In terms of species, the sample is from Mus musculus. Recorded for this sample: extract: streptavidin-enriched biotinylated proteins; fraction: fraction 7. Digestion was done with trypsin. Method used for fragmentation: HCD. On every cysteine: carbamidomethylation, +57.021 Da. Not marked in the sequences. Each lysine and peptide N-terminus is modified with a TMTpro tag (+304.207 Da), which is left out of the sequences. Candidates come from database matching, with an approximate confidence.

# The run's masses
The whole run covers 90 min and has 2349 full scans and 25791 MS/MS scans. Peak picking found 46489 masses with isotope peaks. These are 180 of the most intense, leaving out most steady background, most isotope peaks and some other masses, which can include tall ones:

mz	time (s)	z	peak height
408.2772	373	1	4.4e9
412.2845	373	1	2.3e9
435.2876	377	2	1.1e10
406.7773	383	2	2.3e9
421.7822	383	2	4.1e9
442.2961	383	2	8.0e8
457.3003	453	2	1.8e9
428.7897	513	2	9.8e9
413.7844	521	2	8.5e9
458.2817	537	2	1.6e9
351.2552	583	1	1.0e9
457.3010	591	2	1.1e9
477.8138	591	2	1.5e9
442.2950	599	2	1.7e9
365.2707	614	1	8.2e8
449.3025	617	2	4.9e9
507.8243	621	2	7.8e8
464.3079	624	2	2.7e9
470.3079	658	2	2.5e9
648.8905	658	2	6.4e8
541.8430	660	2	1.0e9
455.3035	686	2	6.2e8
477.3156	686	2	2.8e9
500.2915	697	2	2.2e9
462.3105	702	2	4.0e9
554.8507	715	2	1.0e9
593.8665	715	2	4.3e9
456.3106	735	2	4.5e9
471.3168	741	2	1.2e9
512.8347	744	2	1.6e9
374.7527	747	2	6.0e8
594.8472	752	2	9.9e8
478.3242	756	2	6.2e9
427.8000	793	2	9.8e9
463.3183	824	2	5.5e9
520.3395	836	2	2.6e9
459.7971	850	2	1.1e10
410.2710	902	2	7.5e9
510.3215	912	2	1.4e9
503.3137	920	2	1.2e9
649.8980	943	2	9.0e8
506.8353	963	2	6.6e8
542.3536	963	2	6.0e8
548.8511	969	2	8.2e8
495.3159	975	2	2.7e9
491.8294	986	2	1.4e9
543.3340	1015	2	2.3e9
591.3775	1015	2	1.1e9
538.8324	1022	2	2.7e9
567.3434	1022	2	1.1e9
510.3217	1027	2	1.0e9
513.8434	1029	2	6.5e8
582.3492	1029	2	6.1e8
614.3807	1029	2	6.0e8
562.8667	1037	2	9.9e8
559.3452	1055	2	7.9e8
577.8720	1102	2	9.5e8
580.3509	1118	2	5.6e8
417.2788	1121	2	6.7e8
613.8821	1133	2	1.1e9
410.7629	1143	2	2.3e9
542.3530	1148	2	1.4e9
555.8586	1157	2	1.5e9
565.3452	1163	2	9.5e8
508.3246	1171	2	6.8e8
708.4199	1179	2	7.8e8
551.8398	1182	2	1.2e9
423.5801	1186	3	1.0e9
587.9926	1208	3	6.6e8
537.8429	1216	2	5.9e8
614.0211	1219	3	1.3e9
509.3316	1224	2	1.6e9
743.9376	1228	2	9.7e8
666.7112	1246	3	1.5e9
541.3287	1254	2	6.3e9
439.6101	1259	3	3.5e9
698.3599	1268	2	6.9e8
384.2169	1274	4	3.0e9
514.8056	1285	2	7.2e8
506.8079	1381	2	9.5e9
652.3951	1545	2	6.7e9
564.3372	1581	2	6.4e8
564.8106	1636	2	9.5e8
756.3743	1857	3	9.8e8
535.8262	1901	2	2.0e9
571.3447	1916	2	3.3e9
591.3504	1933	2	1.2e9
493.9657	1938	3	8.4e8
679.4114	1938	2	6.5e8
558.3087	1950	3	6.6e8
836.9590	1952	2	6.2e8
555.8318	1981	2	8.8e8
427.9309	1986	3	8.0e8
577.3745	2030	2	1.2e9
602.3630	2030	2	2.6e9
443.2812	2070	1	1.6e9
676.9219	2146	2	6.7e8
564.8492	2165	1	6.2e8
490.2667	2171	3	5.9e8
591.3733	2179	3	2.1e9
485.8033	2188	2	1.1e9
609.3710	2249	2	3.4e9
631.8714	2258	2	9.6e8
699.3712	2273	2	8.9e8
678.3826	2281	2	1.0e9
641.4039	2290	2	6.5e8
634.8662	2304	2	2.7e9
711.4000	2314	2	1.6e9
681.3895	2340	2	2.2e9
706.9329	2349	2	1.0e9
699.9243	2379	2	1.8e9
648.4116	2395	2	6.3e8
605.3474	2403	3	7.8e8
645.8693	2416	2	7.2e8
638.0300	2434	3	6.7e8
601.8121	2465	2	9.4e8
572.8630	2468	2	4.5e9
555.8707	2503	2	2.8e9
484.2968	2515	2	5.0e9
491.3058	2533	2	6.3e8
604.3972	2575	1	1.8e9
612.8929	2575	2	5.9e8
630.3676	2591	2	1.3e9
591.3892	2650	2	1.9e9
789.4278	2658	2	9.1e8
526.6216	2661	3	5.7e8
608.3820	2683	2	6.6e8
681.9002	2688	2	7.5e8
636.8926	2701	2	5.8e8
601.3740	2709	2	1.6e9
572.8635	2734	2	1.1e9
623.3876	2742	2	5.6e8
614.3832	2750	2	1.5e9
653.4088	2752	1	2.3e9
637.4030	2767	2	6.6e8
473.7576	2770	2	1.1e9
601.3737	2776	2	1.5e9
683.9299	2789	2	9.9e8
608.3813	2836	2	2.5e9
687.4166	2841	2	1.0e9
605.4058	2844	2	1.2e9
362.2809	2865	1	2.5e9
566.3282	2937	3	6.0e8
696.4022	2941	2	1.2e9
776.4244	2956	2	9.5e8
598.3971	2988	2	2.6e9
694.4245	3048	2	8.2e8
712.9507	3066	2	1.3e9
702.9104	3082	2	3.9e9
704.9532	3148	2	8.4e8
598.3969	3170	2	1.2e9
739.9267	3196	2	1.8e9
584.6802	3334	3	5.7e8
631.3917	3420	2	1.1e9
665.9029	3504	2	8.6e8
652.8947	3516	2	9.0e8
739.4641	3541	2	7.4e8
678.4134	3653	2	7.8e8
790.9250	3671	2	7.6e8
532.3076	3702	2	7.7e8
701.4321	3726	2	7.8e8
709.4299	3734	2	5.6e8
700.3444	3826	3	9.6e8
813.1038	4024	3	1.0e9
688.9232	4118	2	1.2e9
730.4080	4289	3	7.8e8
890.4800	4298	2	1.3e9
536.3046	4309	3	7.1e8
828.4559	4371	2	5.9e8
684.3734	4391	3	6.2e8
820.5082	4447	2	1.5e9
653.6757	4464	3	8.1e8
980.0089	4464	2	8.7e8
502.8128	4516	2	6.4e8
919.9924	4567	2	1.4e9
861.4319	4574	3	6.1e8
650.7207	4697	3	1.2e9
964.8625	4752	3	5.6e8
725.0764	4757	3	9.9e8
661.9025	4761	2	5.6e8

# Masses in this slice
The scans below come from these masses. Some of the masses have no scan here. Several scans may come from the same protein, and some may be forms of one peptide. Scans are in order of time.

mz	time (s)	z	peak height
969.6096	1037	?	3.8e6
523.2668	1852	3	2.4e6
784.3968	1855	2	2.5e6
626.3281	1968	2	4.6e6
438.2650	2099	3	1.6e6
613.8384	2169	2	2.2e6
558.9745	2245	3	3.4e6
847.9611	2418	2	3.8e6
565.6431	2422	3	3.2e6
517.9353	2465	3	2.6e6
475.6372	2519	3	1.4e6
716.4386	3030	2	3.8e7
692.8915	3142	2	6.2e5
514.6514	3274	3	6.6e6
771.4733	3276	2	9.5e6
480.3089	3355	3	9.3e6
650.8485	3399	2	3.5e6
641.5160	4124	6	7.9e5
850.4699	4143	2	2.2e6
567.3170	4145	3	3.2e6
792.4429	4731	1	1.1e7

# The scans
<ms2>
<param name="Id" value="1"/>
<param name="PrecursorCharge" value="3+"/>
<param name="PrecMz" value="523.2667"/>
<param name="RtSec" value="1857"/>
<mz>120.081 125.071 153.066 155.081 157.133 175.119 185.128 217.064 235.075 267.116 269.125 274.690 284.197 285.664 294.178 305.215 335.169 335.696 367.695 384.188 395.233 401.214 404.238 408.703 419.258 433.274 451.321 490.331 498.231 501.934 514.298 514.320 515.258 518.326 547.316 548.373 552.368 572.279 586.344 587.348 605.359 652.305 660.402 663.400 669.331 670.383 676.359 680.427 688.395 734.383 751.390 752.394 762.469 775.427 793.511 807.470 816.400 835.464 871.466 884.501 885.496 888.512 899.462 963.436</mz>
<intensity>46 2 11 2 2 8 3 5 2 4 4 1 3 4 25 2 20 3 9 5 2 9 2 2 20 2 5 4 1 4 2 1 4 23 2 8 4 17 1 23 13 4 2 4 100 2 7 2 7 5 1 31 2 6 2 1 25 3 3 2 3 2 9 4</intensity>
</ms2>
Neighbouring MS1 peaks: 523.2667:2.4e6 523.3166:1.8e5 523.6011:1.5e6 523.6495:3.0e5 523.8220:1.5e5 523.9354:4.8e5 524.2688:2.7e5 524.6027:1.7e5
Top hit: NVSM(ox)FPGNPER
Assignment confidence: 0.99
Peak annotations:
- 175.119: y1+ +R
- 401.214: y3+ +PE
- 515.258: y4+ +N
- 572.279: y5+ +G
- 669.331: y6+ +P
- 335.169: y6++
- 816.400: y7+ +F
- 408.703: y7++
- 963.436: y8+ +M(ox)
- 419.258: b1+ +N
- 518.326: b2+ +V
- 605.359: b3+ +S
- 752.394: b4+ +M(ox)
- 899.462: b5+ +F
- 384.188: y3-NH3+
- 498.231: y4-NH3+
- 652.305: y6-NH3+
- 587.348: b3-H2O+
- 688.395: b4-CH4SO+
- 734.383: b4-H2O+
- 835.464: b5-CH4SO+
- 490.331: a2+
- 871.466: a5+
- 501.934: p-CH4SO+++
- 155.081: int. PG
- 217.064: int. SM(ox)-H2O
- 235.075: int. SM(ox)
- 269.125: int. PGN
- 120.081: imm(F)
- 305.215: tag ion

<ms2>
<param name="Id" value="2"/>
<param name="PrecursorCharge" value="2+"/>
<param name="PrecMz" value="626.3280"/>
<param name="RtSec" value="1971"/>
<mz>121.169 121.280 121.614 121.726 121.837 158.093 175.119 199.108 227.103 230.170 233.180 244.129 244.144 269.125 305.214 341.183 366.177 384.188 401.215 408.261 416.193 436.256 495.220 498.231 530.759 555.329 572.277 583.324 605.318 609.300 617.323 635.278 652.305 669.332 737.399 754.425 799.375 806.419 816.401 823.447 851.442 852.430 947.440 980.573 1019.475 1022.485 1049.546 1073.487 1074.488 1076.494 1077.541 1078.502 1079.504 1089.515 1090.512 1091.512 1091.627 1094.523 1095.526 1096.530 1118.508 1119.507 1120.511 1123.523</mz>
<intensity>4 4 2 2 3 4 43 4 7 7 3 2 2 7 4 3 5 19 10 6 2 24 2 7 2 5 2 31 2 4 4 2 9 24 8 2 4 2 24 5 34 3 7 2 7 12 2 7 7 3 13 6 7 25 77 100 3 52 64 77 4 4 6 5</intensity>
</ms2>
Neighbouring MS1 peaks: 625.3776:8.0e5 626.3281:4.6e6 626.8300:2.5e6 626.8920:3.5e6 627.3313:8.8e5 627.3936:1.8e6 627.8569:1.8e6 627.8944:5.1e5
Relative to scan 1, the neutral mass is about 316.14 Da lighter. Recurring here: scan 1's y1+, y3+, y5+, y6+ and y7+. Shifted by that mass: that scan's b4+ to 436.256 (b1+ here), b5+ to 583.324 (b2+ here).
Top hit: MFPGNPER
Assignment confidence: 0.99
Peak annotations:
- 175.119: y1+ +R
- 401.215: y3+ +PE
- 572.277: y5+ +GN
- 669.332: y6+ +P
- 816.401: y7+ +F
- 436.256: b1+ +M
- 583.324: b2+ +F
- 737.399: b4+ +PG
- 851.442: b5+ +N
- 1077.541: b7+ +PE
- 158.093: y1-NH3+
- 384.188: y3-NH3+
- 498.231: y4-NH3+
- 652.305: y6-NH3+
- 799.375: y7-NH3+
- 408.261: a1+
- 555.329: a2+
- 823.447: a5+
- 1049.546: a7+
- 617.323: p-H2O++
- 269.125: int. PGN
- 366.177: int. PGNP
- 416.193: int. FPGN
- 495.220: int. PGNPE
- 305.214: tag ion

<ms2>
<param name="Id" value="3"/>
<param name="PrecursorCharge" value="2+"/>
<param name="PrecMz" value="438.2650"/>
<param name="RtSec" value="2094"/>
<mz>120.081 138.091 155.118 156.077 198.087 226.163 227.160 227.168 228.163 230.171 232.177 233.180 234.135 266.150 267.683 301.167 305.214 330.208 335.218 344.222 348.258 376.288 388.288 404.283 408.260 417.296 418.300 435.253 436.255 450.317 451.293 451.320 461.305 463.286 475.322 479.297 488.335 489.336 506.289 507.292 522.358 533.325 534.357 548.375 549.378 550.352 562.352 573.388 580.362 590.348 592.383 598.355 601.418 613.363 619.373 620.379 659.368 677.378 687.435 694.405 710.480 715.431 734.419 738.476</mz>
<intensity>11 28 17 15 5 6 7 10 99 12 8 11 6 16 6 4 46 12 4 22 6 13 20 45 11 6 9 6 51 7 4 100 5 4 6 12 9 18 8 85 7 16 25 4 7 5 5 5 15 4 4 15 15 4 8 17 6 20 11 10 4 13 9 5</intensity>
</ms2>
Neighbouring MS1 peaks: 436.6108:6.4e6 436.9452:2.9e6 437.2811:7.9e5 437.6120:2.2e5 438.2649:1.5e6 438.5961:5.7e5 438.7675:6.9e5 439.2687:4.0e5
Top hit: not identified

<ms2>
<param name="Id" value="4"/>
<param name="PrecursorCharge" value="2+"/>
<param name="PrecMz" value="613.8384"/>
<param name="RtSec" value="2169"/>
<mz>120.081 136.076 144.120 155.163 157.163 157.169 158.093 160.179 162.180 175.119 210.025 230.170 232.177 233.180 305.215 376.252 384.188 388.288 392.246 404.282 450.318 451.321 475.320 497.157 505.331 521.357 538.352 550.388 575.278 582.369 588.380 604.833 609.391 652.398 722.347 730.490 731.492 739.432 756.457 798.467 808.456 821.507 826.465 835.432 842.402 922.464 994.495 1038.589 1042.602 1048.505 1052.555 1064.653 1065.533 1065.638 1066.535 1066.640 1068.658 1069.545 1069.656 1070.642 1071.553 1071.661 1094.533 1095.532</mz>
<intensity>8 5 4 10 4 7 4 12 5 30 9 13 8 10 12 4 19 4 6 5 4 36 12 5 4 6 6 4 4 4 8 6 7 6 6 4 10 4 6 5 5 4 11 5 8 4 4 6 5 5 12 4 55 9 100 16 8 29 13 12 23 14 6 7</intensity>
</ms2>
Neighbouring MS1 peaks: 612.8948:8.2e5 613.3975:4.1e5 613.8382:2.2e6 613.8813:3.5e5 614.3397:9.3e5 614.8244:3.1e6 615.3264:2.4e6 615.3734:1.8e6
Top hit: SLFSSPER
Assignment confidence: 0.99
Peak annotations:
- 175.119: y1+ +R
- 575.278: y5+
- 722.347: y6+ +F
- 835.432: y7+ +L
- 392.246: b1+ +S
- 505.331: b2+ +L
- 652.398: b3+ +F
- 739.432: b4+ +S
- 826.465: b5+ +S
- 1052.555: b7+ +PE
- 158.093: y1-NH3+
- 384.188: y3-NH3+
- 808.456: b5-H2O+
- 798.467: a5+
- 604.833: p-H2O++
- 120.081: imm(F)
- 305.215: tag ion

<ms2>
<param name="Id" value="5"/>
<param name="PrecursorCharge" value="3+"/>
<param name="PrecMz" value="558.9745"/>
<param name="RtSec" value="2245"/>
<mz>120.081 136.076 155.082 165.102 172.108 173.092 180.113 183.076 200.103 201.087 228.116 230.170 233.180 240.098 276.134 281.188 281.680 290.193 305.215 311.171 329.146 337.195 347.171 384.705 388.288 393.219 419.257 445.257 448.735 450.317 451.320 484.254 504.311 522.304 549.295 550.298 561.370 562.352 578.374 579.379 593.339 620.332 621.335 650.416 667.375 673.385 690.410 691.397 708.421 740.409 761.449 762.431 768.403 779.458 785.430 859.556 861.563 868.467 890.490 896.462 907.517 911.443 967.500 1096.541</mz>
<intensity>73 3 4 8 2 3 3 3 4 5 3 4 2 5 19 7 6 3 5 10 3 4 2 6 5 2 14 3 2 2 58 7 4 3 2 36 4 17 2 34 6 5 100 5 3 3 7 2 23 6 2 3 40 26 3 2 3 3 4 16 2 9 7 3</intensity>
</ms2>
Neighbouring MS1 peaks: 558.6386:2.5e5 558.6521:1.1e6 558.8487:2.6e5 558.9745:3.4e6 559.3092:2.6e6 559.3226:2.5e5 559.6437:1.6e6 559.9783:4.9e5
Top hit: NMAFQAEQK
Assignment confidence: 0.99
Peak annotations:
- 451.320: y1+ +K
- 579.379: y2+ +Q
- 290.193: y2++
- 708.421: y3+ +E
- 779.458: y4+ +A
- 907.517: y5+ +Q
- 419.257: b1+ +N
- 550.298: b2+ +M
- 621.335: b3+ +A
- 768.403: b4+ +F
- 896.462: b5+ +Q
- 967.500: b6+ +A
- 1096.541: b7+ +E
- 561.370: y2-H2O+
- 562.352: y2-NH3+
- 281.680: y2-NH3++
- 690.410: y3-H2O+
- 691.397: y3-NH3+
- 761.449: y4-H2O+
- 762.431: y4-NH3+
- 890.490: y5-NH3+
- 445.257: y5-H2O++
- 522.304: a2+
- 593.339: a3+
- 740.409: a4+
- 868.467: a5+
- 172.108: int. QA-CO
- 173.092: int. AE-CO
- 183.076: int. AE-H2O
- 200.103: int. QA
- 201.087: int. AE
- 276.134: int. FQ
- 329.146: int. QAE
- 347.171: int. AFQ
- 120.081: imm(F)
- 305.215: tag ion

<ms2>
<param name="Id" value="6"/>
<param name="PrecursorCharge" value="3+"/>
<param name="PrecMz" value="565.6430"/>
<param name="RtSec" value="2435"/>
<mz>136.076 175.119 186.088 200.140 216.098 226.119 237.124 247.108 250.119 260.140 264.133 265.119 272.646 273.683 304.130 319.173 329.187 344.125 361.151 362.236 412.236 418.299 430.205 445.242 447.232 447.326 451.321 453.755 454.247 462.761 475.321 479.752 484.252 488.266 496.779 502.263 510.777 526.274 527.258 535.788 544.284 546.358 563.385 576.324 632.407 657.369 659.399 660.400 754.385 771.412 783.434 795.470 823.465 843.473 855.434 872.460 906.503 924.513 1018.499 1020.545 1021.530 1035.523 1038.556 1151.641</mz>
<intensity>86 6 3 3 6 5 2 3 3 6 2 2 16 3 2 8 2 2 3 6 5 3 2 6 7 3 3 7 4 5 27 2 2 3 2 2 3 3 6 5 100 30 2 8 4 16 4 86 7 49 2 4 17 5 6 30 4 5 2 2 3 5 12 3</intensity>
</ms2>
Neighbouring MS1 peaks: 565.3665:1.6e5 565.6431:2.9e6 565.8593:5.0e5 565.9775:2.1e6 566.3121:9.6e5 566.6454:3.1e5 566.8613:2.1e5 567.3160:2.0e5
Top hit: GLANYTNLPQGSR
Assignment confidence: 0.99
Peak annotations:
- 175.119: y1+ +R
- 319.173: y3+ +GS
- 447.232: y4+ +Q
- 544.284: y5+ +P
- 272.646: y5++
- 657.369: y6+ +L
- 329.187: y6++
- 771.412: y7+ +N
- 872.460: y8+ +T
- 1035.523: y9+ +Y
- 362.236: b1+ +G
- 475.321: b2+ +L
- 546.358: b3+ +A
- 660.400: b4+ +N
- 823.465: b5+ +Y
- 924.513: b6+ +T
- 1038.556: b7+ +N
- 1151.641: b8+ +L
- 430.205: y4-NH3+
- 526.274: y5-H2O+
- 527.258: y5-NH3+
- 264.133: y5-NH3++
- 754.385: y7-NH3+
- 855.434: y8-NH3+
- 1018.499: y9-NH3+
- 906.503: b6-H2O+
- 1020.545: b7-H2O+
- 1021.530: b7-NH3+
- 447.326: a2+
- 632.407: a4+
- 795.470: a5+
- 186.088: int. AN
- 216.098: int. TN
- 226.119: int. PQ
- 237.124: int. YT-CO
- 247.108: int. YT-H2O
- 265.119: int. YT
- 136.076: imm(Y)

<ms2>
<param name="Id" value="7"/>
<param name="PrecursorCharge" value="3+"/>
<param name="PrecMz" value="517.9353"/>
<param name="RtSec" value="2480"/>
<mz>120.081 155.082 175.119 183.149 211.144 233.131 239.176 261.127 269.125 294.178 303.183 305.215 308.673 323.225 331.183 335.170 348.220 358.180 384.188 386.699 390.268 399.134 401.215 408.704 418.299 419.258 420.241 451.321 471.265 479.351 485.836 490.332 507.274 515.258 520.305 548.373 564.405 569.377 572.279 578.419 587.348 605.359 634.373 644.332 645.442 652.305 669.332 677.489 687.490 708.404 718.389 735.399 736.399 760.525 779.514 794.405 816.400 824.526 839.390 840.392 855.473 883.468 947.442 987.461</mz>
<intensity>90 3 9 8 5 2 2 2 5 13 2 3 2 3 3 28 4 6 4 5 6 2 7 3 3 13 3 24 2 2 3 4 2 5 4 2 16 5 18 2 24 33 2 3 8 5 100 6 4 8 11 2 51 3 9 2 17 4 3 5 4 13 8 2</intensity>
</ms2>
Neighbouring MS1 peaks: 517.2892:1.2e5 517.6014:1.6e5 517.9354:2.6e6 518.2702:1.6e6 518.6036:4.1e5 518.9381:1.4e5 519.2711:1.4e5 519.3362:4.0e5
Relative to scan 1, the neutral mass is about 15.99 Da lighter. The peaks in common include that scan's y1+, y3+, y4+, y5+, y6+, y6++, y7+ and y7++. Moved by the same mass: that scan's b4+ to 736.399, b5+ to 883.468, y8+ to 947.442.
Top hit: NVSMFPGNPER
Assignment confidence: 0.99
Peak annotations:
- 175.119: y1+ +R
- 401.215: y3+ +PE
- 515.258: y4+ +N
- 572.279: y5+ +G
- 669.332: y6+ +P
- 335.170: y6++
- 816.400: y7+ +F
- 408.704: y7++
- 947.442: y8+ +M
- 419.258: b1+ +N
- 605.359: b3+ +VS
- 736.399: b4+ +M
- 883.468: b5+ +F
- 384.188: y3-NH3+
- 652.305: y6-NH3+
- 587.348: b3-H2O+
- 718.389: b4-H2O+
- 490.332: a2+
- 708.404: a4+
- 855.473: a5+
- 155.082: int. PG
- 269.125: int. PGN
- 120.081: imm(F)
- 305.215: tag ion

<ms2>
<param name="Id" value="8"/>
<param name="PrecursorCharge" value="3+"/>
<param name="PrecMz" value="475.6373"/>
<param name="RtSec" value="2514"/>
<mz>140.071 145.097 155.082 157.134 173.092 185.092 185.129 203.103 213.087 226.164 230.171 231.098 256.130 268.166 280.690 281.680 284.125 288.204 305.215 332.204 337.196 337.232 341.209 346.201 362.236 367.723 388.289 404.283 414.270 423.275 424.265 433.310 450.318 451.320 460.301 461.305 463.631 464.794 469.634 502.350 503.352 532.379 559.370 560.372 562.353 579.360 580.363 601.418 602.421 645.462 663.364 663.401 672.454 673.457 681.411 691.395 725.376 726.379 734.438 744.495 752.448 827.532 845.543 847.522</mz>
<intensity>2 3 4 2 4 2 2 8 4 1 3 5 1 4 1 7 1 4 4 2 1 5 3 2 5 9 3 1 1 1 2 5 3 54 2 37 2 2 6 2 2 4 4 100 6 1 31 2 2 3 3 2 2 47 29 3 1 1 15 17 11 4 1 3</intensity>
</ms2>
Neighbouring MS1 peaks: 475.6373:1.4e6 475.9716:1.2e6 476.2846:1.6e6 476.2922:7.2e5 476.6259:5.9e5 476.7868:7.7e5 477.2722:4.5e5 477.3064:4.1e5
Top hit: GVVLATEK
Assignment confidence: 0.99
Peak annotations:
- 451.320: y1+ +K
- 226.164: y1++
- 580.363: y2+ +E
- 681.411: y3+ +T
- 341.209: y3++
- 752.448: y4+ +A
- 362.236: b1+ +G
- 461.305: b2+ +V
- 560.372: b3+ +V
- 673.457: b4+ +L
- 744.495: b5+ +A
- 845.543: b6+ +T
- 562.353: y2-H2O+
- 281.680: y2-H2O++
- 663.401: y3-H2O+
- 332.204: y3-H2O++
- 734.438: y4-H2O+
- 367.723: y4-H2O++
- 847.522: y5-H2O+
- 424.265: y5-H2O++
- 827.532: b6-H2O+
- 433.310: a2+
- 532.379: a3+
- 645.462: a4+
- 469.634: p-H2O+++
- 145.097: int. AT-CO
- 155.082: int. AT-H2O
- 157.134: int. LA-CO
- 173.092: int. AT
- 185.129: int. LA
- 203.103: int. TE-CO
- 213.087: int. TE-H2O
- 231.098: int. TE
- 305.215: tag ion

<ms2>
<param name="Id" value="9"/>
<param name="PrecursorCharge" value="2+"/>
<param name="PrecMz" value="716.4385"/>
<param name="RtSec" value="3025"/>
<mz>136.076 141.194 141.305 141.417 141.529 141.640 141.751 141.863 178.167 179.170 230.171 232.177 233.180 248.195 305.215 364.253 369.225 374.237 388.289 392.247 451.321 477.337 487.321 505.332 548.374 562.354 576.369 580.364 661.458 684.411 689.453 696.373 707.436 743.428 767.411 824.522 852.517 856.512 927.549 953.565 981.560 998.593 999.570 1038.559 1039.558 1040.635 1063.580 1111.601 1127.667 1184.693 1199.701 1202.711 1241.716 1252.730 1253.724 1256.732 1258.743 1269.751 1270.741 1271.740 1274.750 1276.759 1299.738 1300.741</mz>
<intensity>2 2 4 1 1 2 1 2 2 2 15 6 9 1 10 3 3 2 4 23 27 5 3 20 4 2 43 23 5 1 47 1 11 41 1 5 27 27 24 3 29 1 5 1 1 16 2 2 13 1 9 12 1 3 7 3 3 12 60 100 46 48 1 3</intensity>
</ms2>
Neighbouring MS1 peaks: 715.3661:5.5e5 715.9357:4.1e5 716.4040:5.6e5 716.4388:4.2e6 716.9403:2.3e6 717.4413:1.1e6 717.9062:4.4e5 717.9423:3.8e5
Top hit: SLALYEK
Assignment confidence: 0.99
Peak annotations:
- 451.321: y1+ +K
- 580.364: y2+ +E
- 743.428: y3+ +Y
- 856.512: y4+ +L
- 927.549: y5+ +A
- 1040.635: y6+ +L
- 392.247: b1+ +S
- 505.332: b2+ +L
- 576.369: b3+ +A
- 689.453: b4+ +L
- 852.517: b5+ +Y
- 981.560: b6+ +E
- 562.354: y2-H2O+
- 487.321: b2-H2O+
- 364.253: a1+
- 477.337: a2+
- 548.374: a3+
- 661.458: a4+
- 824.522: a5+
- 953.565: a6+
- 707.436: p-H2O++
- 136.076: imm(Y)
- 305.215: tag ion

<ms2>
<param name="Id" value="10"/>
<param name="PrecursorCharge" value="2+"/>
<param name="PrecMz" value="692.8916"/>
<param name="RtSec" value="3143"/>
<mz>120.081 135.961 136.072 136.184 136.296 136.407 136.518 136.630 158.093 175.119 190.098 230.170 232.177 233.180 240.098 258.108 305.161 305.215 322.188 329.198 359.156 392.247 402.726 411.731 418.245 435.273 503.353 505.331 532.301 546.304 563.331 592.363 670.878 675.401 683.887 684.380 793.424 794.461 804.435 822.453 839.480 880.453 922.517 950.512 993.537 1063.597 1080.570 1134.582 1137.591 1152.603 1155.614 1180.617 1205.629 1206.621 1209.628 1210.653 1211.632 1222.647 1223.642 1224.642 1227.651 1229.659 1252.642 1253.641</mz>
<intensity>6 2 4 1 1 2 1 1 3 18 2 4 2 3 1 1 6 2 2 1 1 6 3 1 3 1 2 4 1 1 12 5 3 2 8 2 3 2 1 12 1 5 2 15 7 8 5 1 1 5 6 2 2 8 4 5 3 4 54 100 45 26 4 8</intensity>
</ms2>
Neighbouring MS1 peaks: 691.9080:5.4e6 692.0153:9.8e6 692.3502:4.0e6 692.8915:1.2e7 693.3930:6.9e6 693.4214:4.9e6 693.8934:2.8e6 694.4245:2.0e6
Top hit: SLSTEQLFR
Assignment confidence: 0.99
Peak annotations:
- 175.119: y1+ +R
- 322.188: y2+ +F
- 435.273: y3+ +L
- 563.331: y4+ +Q
- 793.424: y6+ +TE
- 880.453: y7+ +S
- 993.537: y8+ +L
- 392.247: b1+ +S
- 505.331: b2+ +L
- 592.363: b3+ +S
- 822.453: b5+ +TE
- 950.512: b6+ +Q
- 1063.597: b7+ +L
- 158.093: y1-NH3+
- 305.161: y2-NH3+
- 418.245: y3-NH3+
- 546.304: y4-NH3+
- 675.401: b4-H2O+
- 804.435: b5-H2O+
- 794.461: a5+
- 922.517: a6+
- 683.887: p-H2O++
- 684.380: p-NH3++
- 359.156: int. TEQ
- 120.081: imm(F)
- 305.215: tag ion

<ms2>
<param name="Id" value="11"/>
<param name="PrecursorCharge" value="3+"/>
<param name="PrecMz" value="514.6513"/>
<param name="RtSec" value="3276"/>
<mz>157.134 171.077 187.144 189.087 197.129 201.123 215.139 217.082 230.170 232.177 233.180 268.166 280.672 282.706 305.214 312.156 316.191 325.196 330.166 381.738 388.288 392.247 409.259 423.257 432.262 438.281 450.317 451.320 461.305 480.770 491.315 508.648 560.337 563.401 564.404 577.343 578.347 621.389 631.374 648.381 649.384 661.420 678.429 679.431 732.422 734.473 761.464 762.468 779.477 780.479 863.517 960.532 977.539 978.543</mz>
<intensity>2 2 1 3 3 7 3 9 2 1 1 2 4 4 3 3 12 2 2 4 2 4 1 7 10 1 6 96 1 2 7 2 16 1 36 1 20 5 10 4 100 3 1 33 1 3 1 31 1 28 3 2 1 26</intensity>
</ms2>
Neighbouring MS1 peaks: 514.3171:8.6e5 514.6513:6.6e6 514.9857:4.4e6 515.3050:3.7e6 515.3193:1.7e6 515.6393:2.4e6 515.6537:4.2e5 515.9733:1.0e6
Top hit: SVSAITDIK
Assignment confidence: 0.99
Peak annotations:
- 451.320: y1+ +K
- 564.404: y2+ +I
- 282.706: y2++
- 679.431: y3+ +D
- 780.479: y4+ +T
- 392.247: b1+ +S
- 491.315: b2+ +V
- 578.347: b3+ +S
- 649.384: b4+ +A
- 762.468: b5+ +I
- 863.517: b6+ +T
- 978.543: b7+ +D
- 661.420: y3-H2O+
- 381.738: y4-H2O++
- 438.281: y5-H2O++
- 560.337: b3-H2O+
- 631.374: b4-H2O+
- 960.532: b7-H2O+
- 621.389: a4+
- 734.473: a5+
- 508.648: p-H2O+++
- 187.144: int. IT-CO
- 189.087: int. TD-CO
- 197.129: int. IT-H2O
- 215.139: int. IT
- 217.082: int. TD
- 312.156: int. ITD-H2O
- 330.166: int. ITD
- 305.214: tag ion

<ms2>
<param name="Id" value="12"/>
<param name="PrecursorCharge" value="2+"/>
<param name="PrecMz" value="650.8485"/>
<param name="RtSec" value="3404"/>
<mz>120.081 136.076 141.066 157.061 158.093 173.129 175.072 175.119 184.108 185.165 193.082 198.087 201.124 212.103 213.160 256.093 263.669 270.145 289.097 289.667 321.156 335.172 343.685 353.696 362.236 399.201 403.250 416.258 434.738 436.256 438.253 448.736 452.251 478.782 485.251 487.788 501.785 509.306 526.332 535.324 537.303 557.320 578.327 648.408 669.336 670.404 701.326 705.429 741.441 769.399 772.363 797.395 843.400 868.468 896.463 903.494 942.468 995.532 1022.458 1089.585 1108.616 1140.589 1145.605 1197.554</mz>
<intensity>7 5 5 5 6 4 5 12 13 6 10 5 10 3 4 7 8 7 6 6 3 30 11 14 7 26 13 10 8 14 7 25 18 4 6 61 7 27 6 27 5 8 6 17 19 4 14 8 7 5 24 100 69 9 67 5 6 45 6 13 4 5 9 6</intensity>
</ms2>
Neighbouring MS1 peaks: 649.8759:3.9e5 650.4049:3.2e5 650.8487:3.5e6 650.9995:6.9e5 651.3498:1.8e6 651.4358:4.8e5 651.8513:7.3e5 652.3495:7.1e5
Top hit: GFCQVVISS
Assignment confidence: 0.99
Peak annotations:
- 193.082: y2+ +SS
- 362.236: b1+ +G
- 509.306: b2+ +F
- 669.336: b3+ +C
- 797.395: b4+ +Q
- 896.463: b5+ +V
- 995.532: b6+ +V
- 1108.616: b7+ +I
- 175.072: y2-H2O+
- 769.399: a4+
- 868.468: a5+
- 120.081: imm(F)

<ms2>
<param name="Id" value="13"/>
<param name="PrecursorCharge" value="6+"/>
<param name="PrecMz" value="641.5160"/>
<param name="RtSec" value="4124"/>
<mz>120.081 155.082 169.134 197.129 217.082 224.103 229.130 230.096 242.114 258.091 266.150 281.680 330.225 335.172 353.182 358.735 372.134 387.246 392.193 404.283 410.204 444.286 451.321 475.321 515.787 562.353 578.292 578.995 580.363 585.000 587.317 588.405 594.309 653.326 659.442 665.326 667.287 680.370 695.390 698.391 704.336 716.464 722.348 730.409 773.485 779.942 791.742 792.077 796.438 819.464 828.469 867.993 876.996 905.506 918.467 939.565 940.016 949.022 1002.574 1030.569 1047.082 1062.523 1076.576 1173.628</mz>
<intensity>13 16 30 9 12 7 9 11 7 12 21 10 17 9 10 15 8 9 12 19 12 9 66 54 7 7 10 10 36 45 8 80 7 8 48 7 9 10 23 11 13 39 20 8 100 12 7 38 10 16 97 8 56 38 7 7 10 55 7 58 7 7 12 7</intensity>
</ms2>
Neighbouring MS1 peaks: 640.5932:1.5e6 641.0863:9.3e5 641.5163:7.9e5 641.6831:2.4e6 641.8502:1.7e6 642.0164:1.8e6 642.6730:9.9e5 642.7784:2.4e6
Top hit: VALAGGPCPPASGPASGPVSGPPVERPPLATDEK
Assignment confidence: 0.99
Peak annotations:
- 451.321: y1+ +K
- 580.363: y2+ +E
- 695.390: y3+ +D
- 796.438: y4+ +T
- 730.409: y10++
- 779.942: y11++ +V
- 828.469: y12++ +P
- 876.996: y13++ +P
- 585.000: y13+++
- 905.506: y14++ +G
- 949.022: y15++ +S
- 1047.082: y17++ +PV
- 698.391: y17+++
- 404.283: b1+ +V
- 475.321: b2+ +A
- 588.405: b3+ +L
- 659.442: b4+ +A
- 716.464: b5+ +G
- 773.485: b6+ +G
- 1030.569: b8+ +PC
- 562.353: y2-H2O+
- 281.680: y2-H2O++
- 819.464: y12-H2O++
- 867.993: y13-H2O++
- 940.016: y15-H2O++
- 1002.574: a8+
- 155.082: int. GP
- 169.134: int. PV-CO
- 197.129: int. PV
- 217.082: int. TD
- 224.103: int. SGP-H2O
- 230.096: int. PC-CO
- 242.114: int. SGP
- 258.091: int. PC
- 266.150: int. PPA
- 353.182: int. PPAS
- 372.134: int. GGPC
- 410.204: int. PPASG

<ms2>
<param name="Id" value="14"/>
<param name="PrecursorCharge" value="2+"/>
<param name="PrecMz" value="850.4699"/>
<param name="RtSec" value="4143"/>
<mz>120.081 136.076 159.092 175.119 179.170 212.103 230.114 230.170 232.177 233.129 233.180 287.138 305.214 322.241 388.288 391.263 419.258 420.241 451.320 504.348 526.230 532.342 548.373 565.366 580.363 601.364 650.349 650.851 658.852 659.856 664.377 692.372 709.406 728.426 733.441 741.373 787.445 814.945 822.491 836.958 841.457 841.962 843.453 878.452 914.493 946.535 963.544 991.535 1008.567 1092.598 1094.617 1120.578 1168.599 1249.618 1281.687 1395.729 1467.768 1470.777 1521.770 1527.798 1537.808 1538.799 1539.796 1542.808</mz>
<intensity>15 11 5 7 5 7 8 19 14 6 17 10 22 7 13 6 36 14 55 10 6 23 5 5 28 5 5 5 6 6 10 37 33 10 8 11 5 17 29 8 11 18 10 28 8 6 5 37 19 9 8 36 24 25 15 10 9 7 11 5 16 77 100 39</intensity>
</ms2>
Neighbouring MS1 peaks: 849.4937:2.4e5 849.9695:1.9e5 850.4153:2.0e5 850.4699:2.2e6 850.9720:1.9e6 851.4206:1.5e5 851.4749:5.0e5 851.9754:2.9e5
Top hit: NLCWLEEK
Assignment confidence: 0.99
Peak annotations:
- 451.320: y1+ +K
- 580.363: y2+ +E
- 709.406: y3+ +E
- 822.491: y4+ +L
- 1008.567: y5+ +W
- 1168.599: y6+ +C
- 1281.687: y7+ +L
- 419.258: b1+ +N
- 532.342: b2+ +L
- 692.372: b3+ +C
- 878.452: b4+ +W
- 991.535: b5+ +L
- 1120.578: b6+ +E
- 1249.618: b7+ +E
- 391.263: a1+
- 504.348: a2+
- 664.377: a3+
- 963.544: a5+
- 841.962: p-NH3++
- 159.092: imm(W)
- 305.214: tag ion

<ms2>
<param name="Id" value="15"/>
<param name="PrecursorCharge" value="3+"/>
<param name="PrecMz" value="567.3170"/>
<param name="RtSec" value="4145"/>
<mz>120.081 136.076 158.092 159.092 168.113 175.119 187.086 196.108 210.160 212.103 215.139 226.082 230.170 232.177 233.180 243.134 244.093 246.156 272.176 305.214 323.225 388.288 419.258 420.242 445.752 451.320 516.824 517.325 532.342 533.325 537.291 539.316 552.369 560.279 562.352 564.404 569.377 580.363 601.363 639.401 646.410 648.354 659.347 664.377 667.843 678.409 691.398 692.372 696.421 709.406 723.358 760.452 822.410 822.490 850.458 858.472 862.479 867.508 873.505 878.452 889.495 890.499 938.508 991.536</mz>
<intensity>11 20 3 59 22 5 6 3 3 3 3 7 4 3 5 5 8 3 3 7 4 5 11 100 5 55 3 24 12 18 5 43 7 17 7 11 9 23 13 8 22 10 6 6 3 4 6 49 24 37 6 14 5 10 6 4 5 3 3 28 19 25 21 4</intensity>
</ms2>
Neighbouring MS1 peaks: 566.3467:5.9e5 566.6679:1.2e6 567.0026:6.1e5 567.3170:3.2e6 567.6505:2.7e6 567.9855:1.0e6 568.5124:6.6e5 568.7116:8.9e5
The same neutral mass as scan 14, in a different charge state and at about the same time. Recurring here: that scan's b2+, b3+, b4+, b5+, y1+, y2+, y3+ and y4+.
Top hit: NLCWLEEK
Assignment confidence: 0.99
Peak annotations:
- 451.320: y1+ +K
- 580.363: y2+ +E
- 709.406: y3+ +E
- 822.490: y4+ +L
- 419.258: b1+ +N
- 532.342: b2+ +L
- 692.372: b3+ +C
- 878.452: b4+ +W
- 991.536: b5+ +L
- 562.352: y2-H2O+
- 691.398: y3-H2O+
- 664.377: a3+
- 850.458: a4+
- 159.092: imm(W)
- 305.214: tag ion

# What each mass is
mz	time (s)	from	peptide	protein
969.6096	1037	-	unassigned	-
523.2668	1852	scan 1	NVSM(ox)FPGNPER	Slc12a5
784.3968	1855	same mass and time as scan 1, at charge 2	NVSM(ox)FPGNPER	Slc12a5
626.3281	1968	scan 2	MFPGNPER	Slc12a5
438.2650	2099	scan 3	unassigned	-
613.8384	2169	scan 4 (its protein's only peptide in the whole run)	SLFSSPER	Ranbp17 (rests on one peptide)
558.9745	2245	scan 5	NMAFQAEQK	Armc8
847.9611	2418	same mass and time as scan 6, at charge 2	GLANYTNLPQGSR	Slc12a5
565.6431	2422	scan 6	GLANYTNLPQGSR	Slc12a5
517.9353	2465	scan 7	NVSMFPGNPER	Slc12a5
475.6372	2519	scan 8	GVVLATEK	Psma2
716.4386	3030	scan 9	SLALYEK	Atp5f1c
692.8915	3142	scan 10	SLSTEQLFR	Armc8
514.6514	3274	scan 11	SVSAITDIK	Armc8
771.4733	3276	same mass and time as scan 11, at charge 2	SVSAITDIK	Armc8
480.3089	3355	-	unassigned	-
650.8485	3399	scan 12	GFCQVVISS	Slc12a5
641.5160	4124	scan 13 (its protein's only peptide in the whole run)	VALAGGPCPPASGPASGPVSGPPVERPPLATDEK	Fbxl16 (rests on one peptide)
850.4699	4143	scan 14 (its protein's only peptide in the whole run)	NLCWLEEK	Rapgef1 (rests on one peptide)
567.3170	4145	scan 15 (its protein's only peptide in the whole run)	NLCWLEEK	Rapgef1 (rests on one peptide)
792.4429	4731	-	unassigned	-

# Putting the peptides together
- Scans 1, 2, 6, 7 and 12: 4 peptides of Solute carrier family 12 member 5 (Slc12a5, Q91V14). These scans cover residues 87-99, 763-771 and 833-843 of its 1138 residues.
- Scans 5, 10 and 11: 3 peptides of Armadillo repeat-containing protein 8 (Armc8, Q9DBR3). These scans cover residues 337-345, 494-502 and 510-518 of its 673 residues.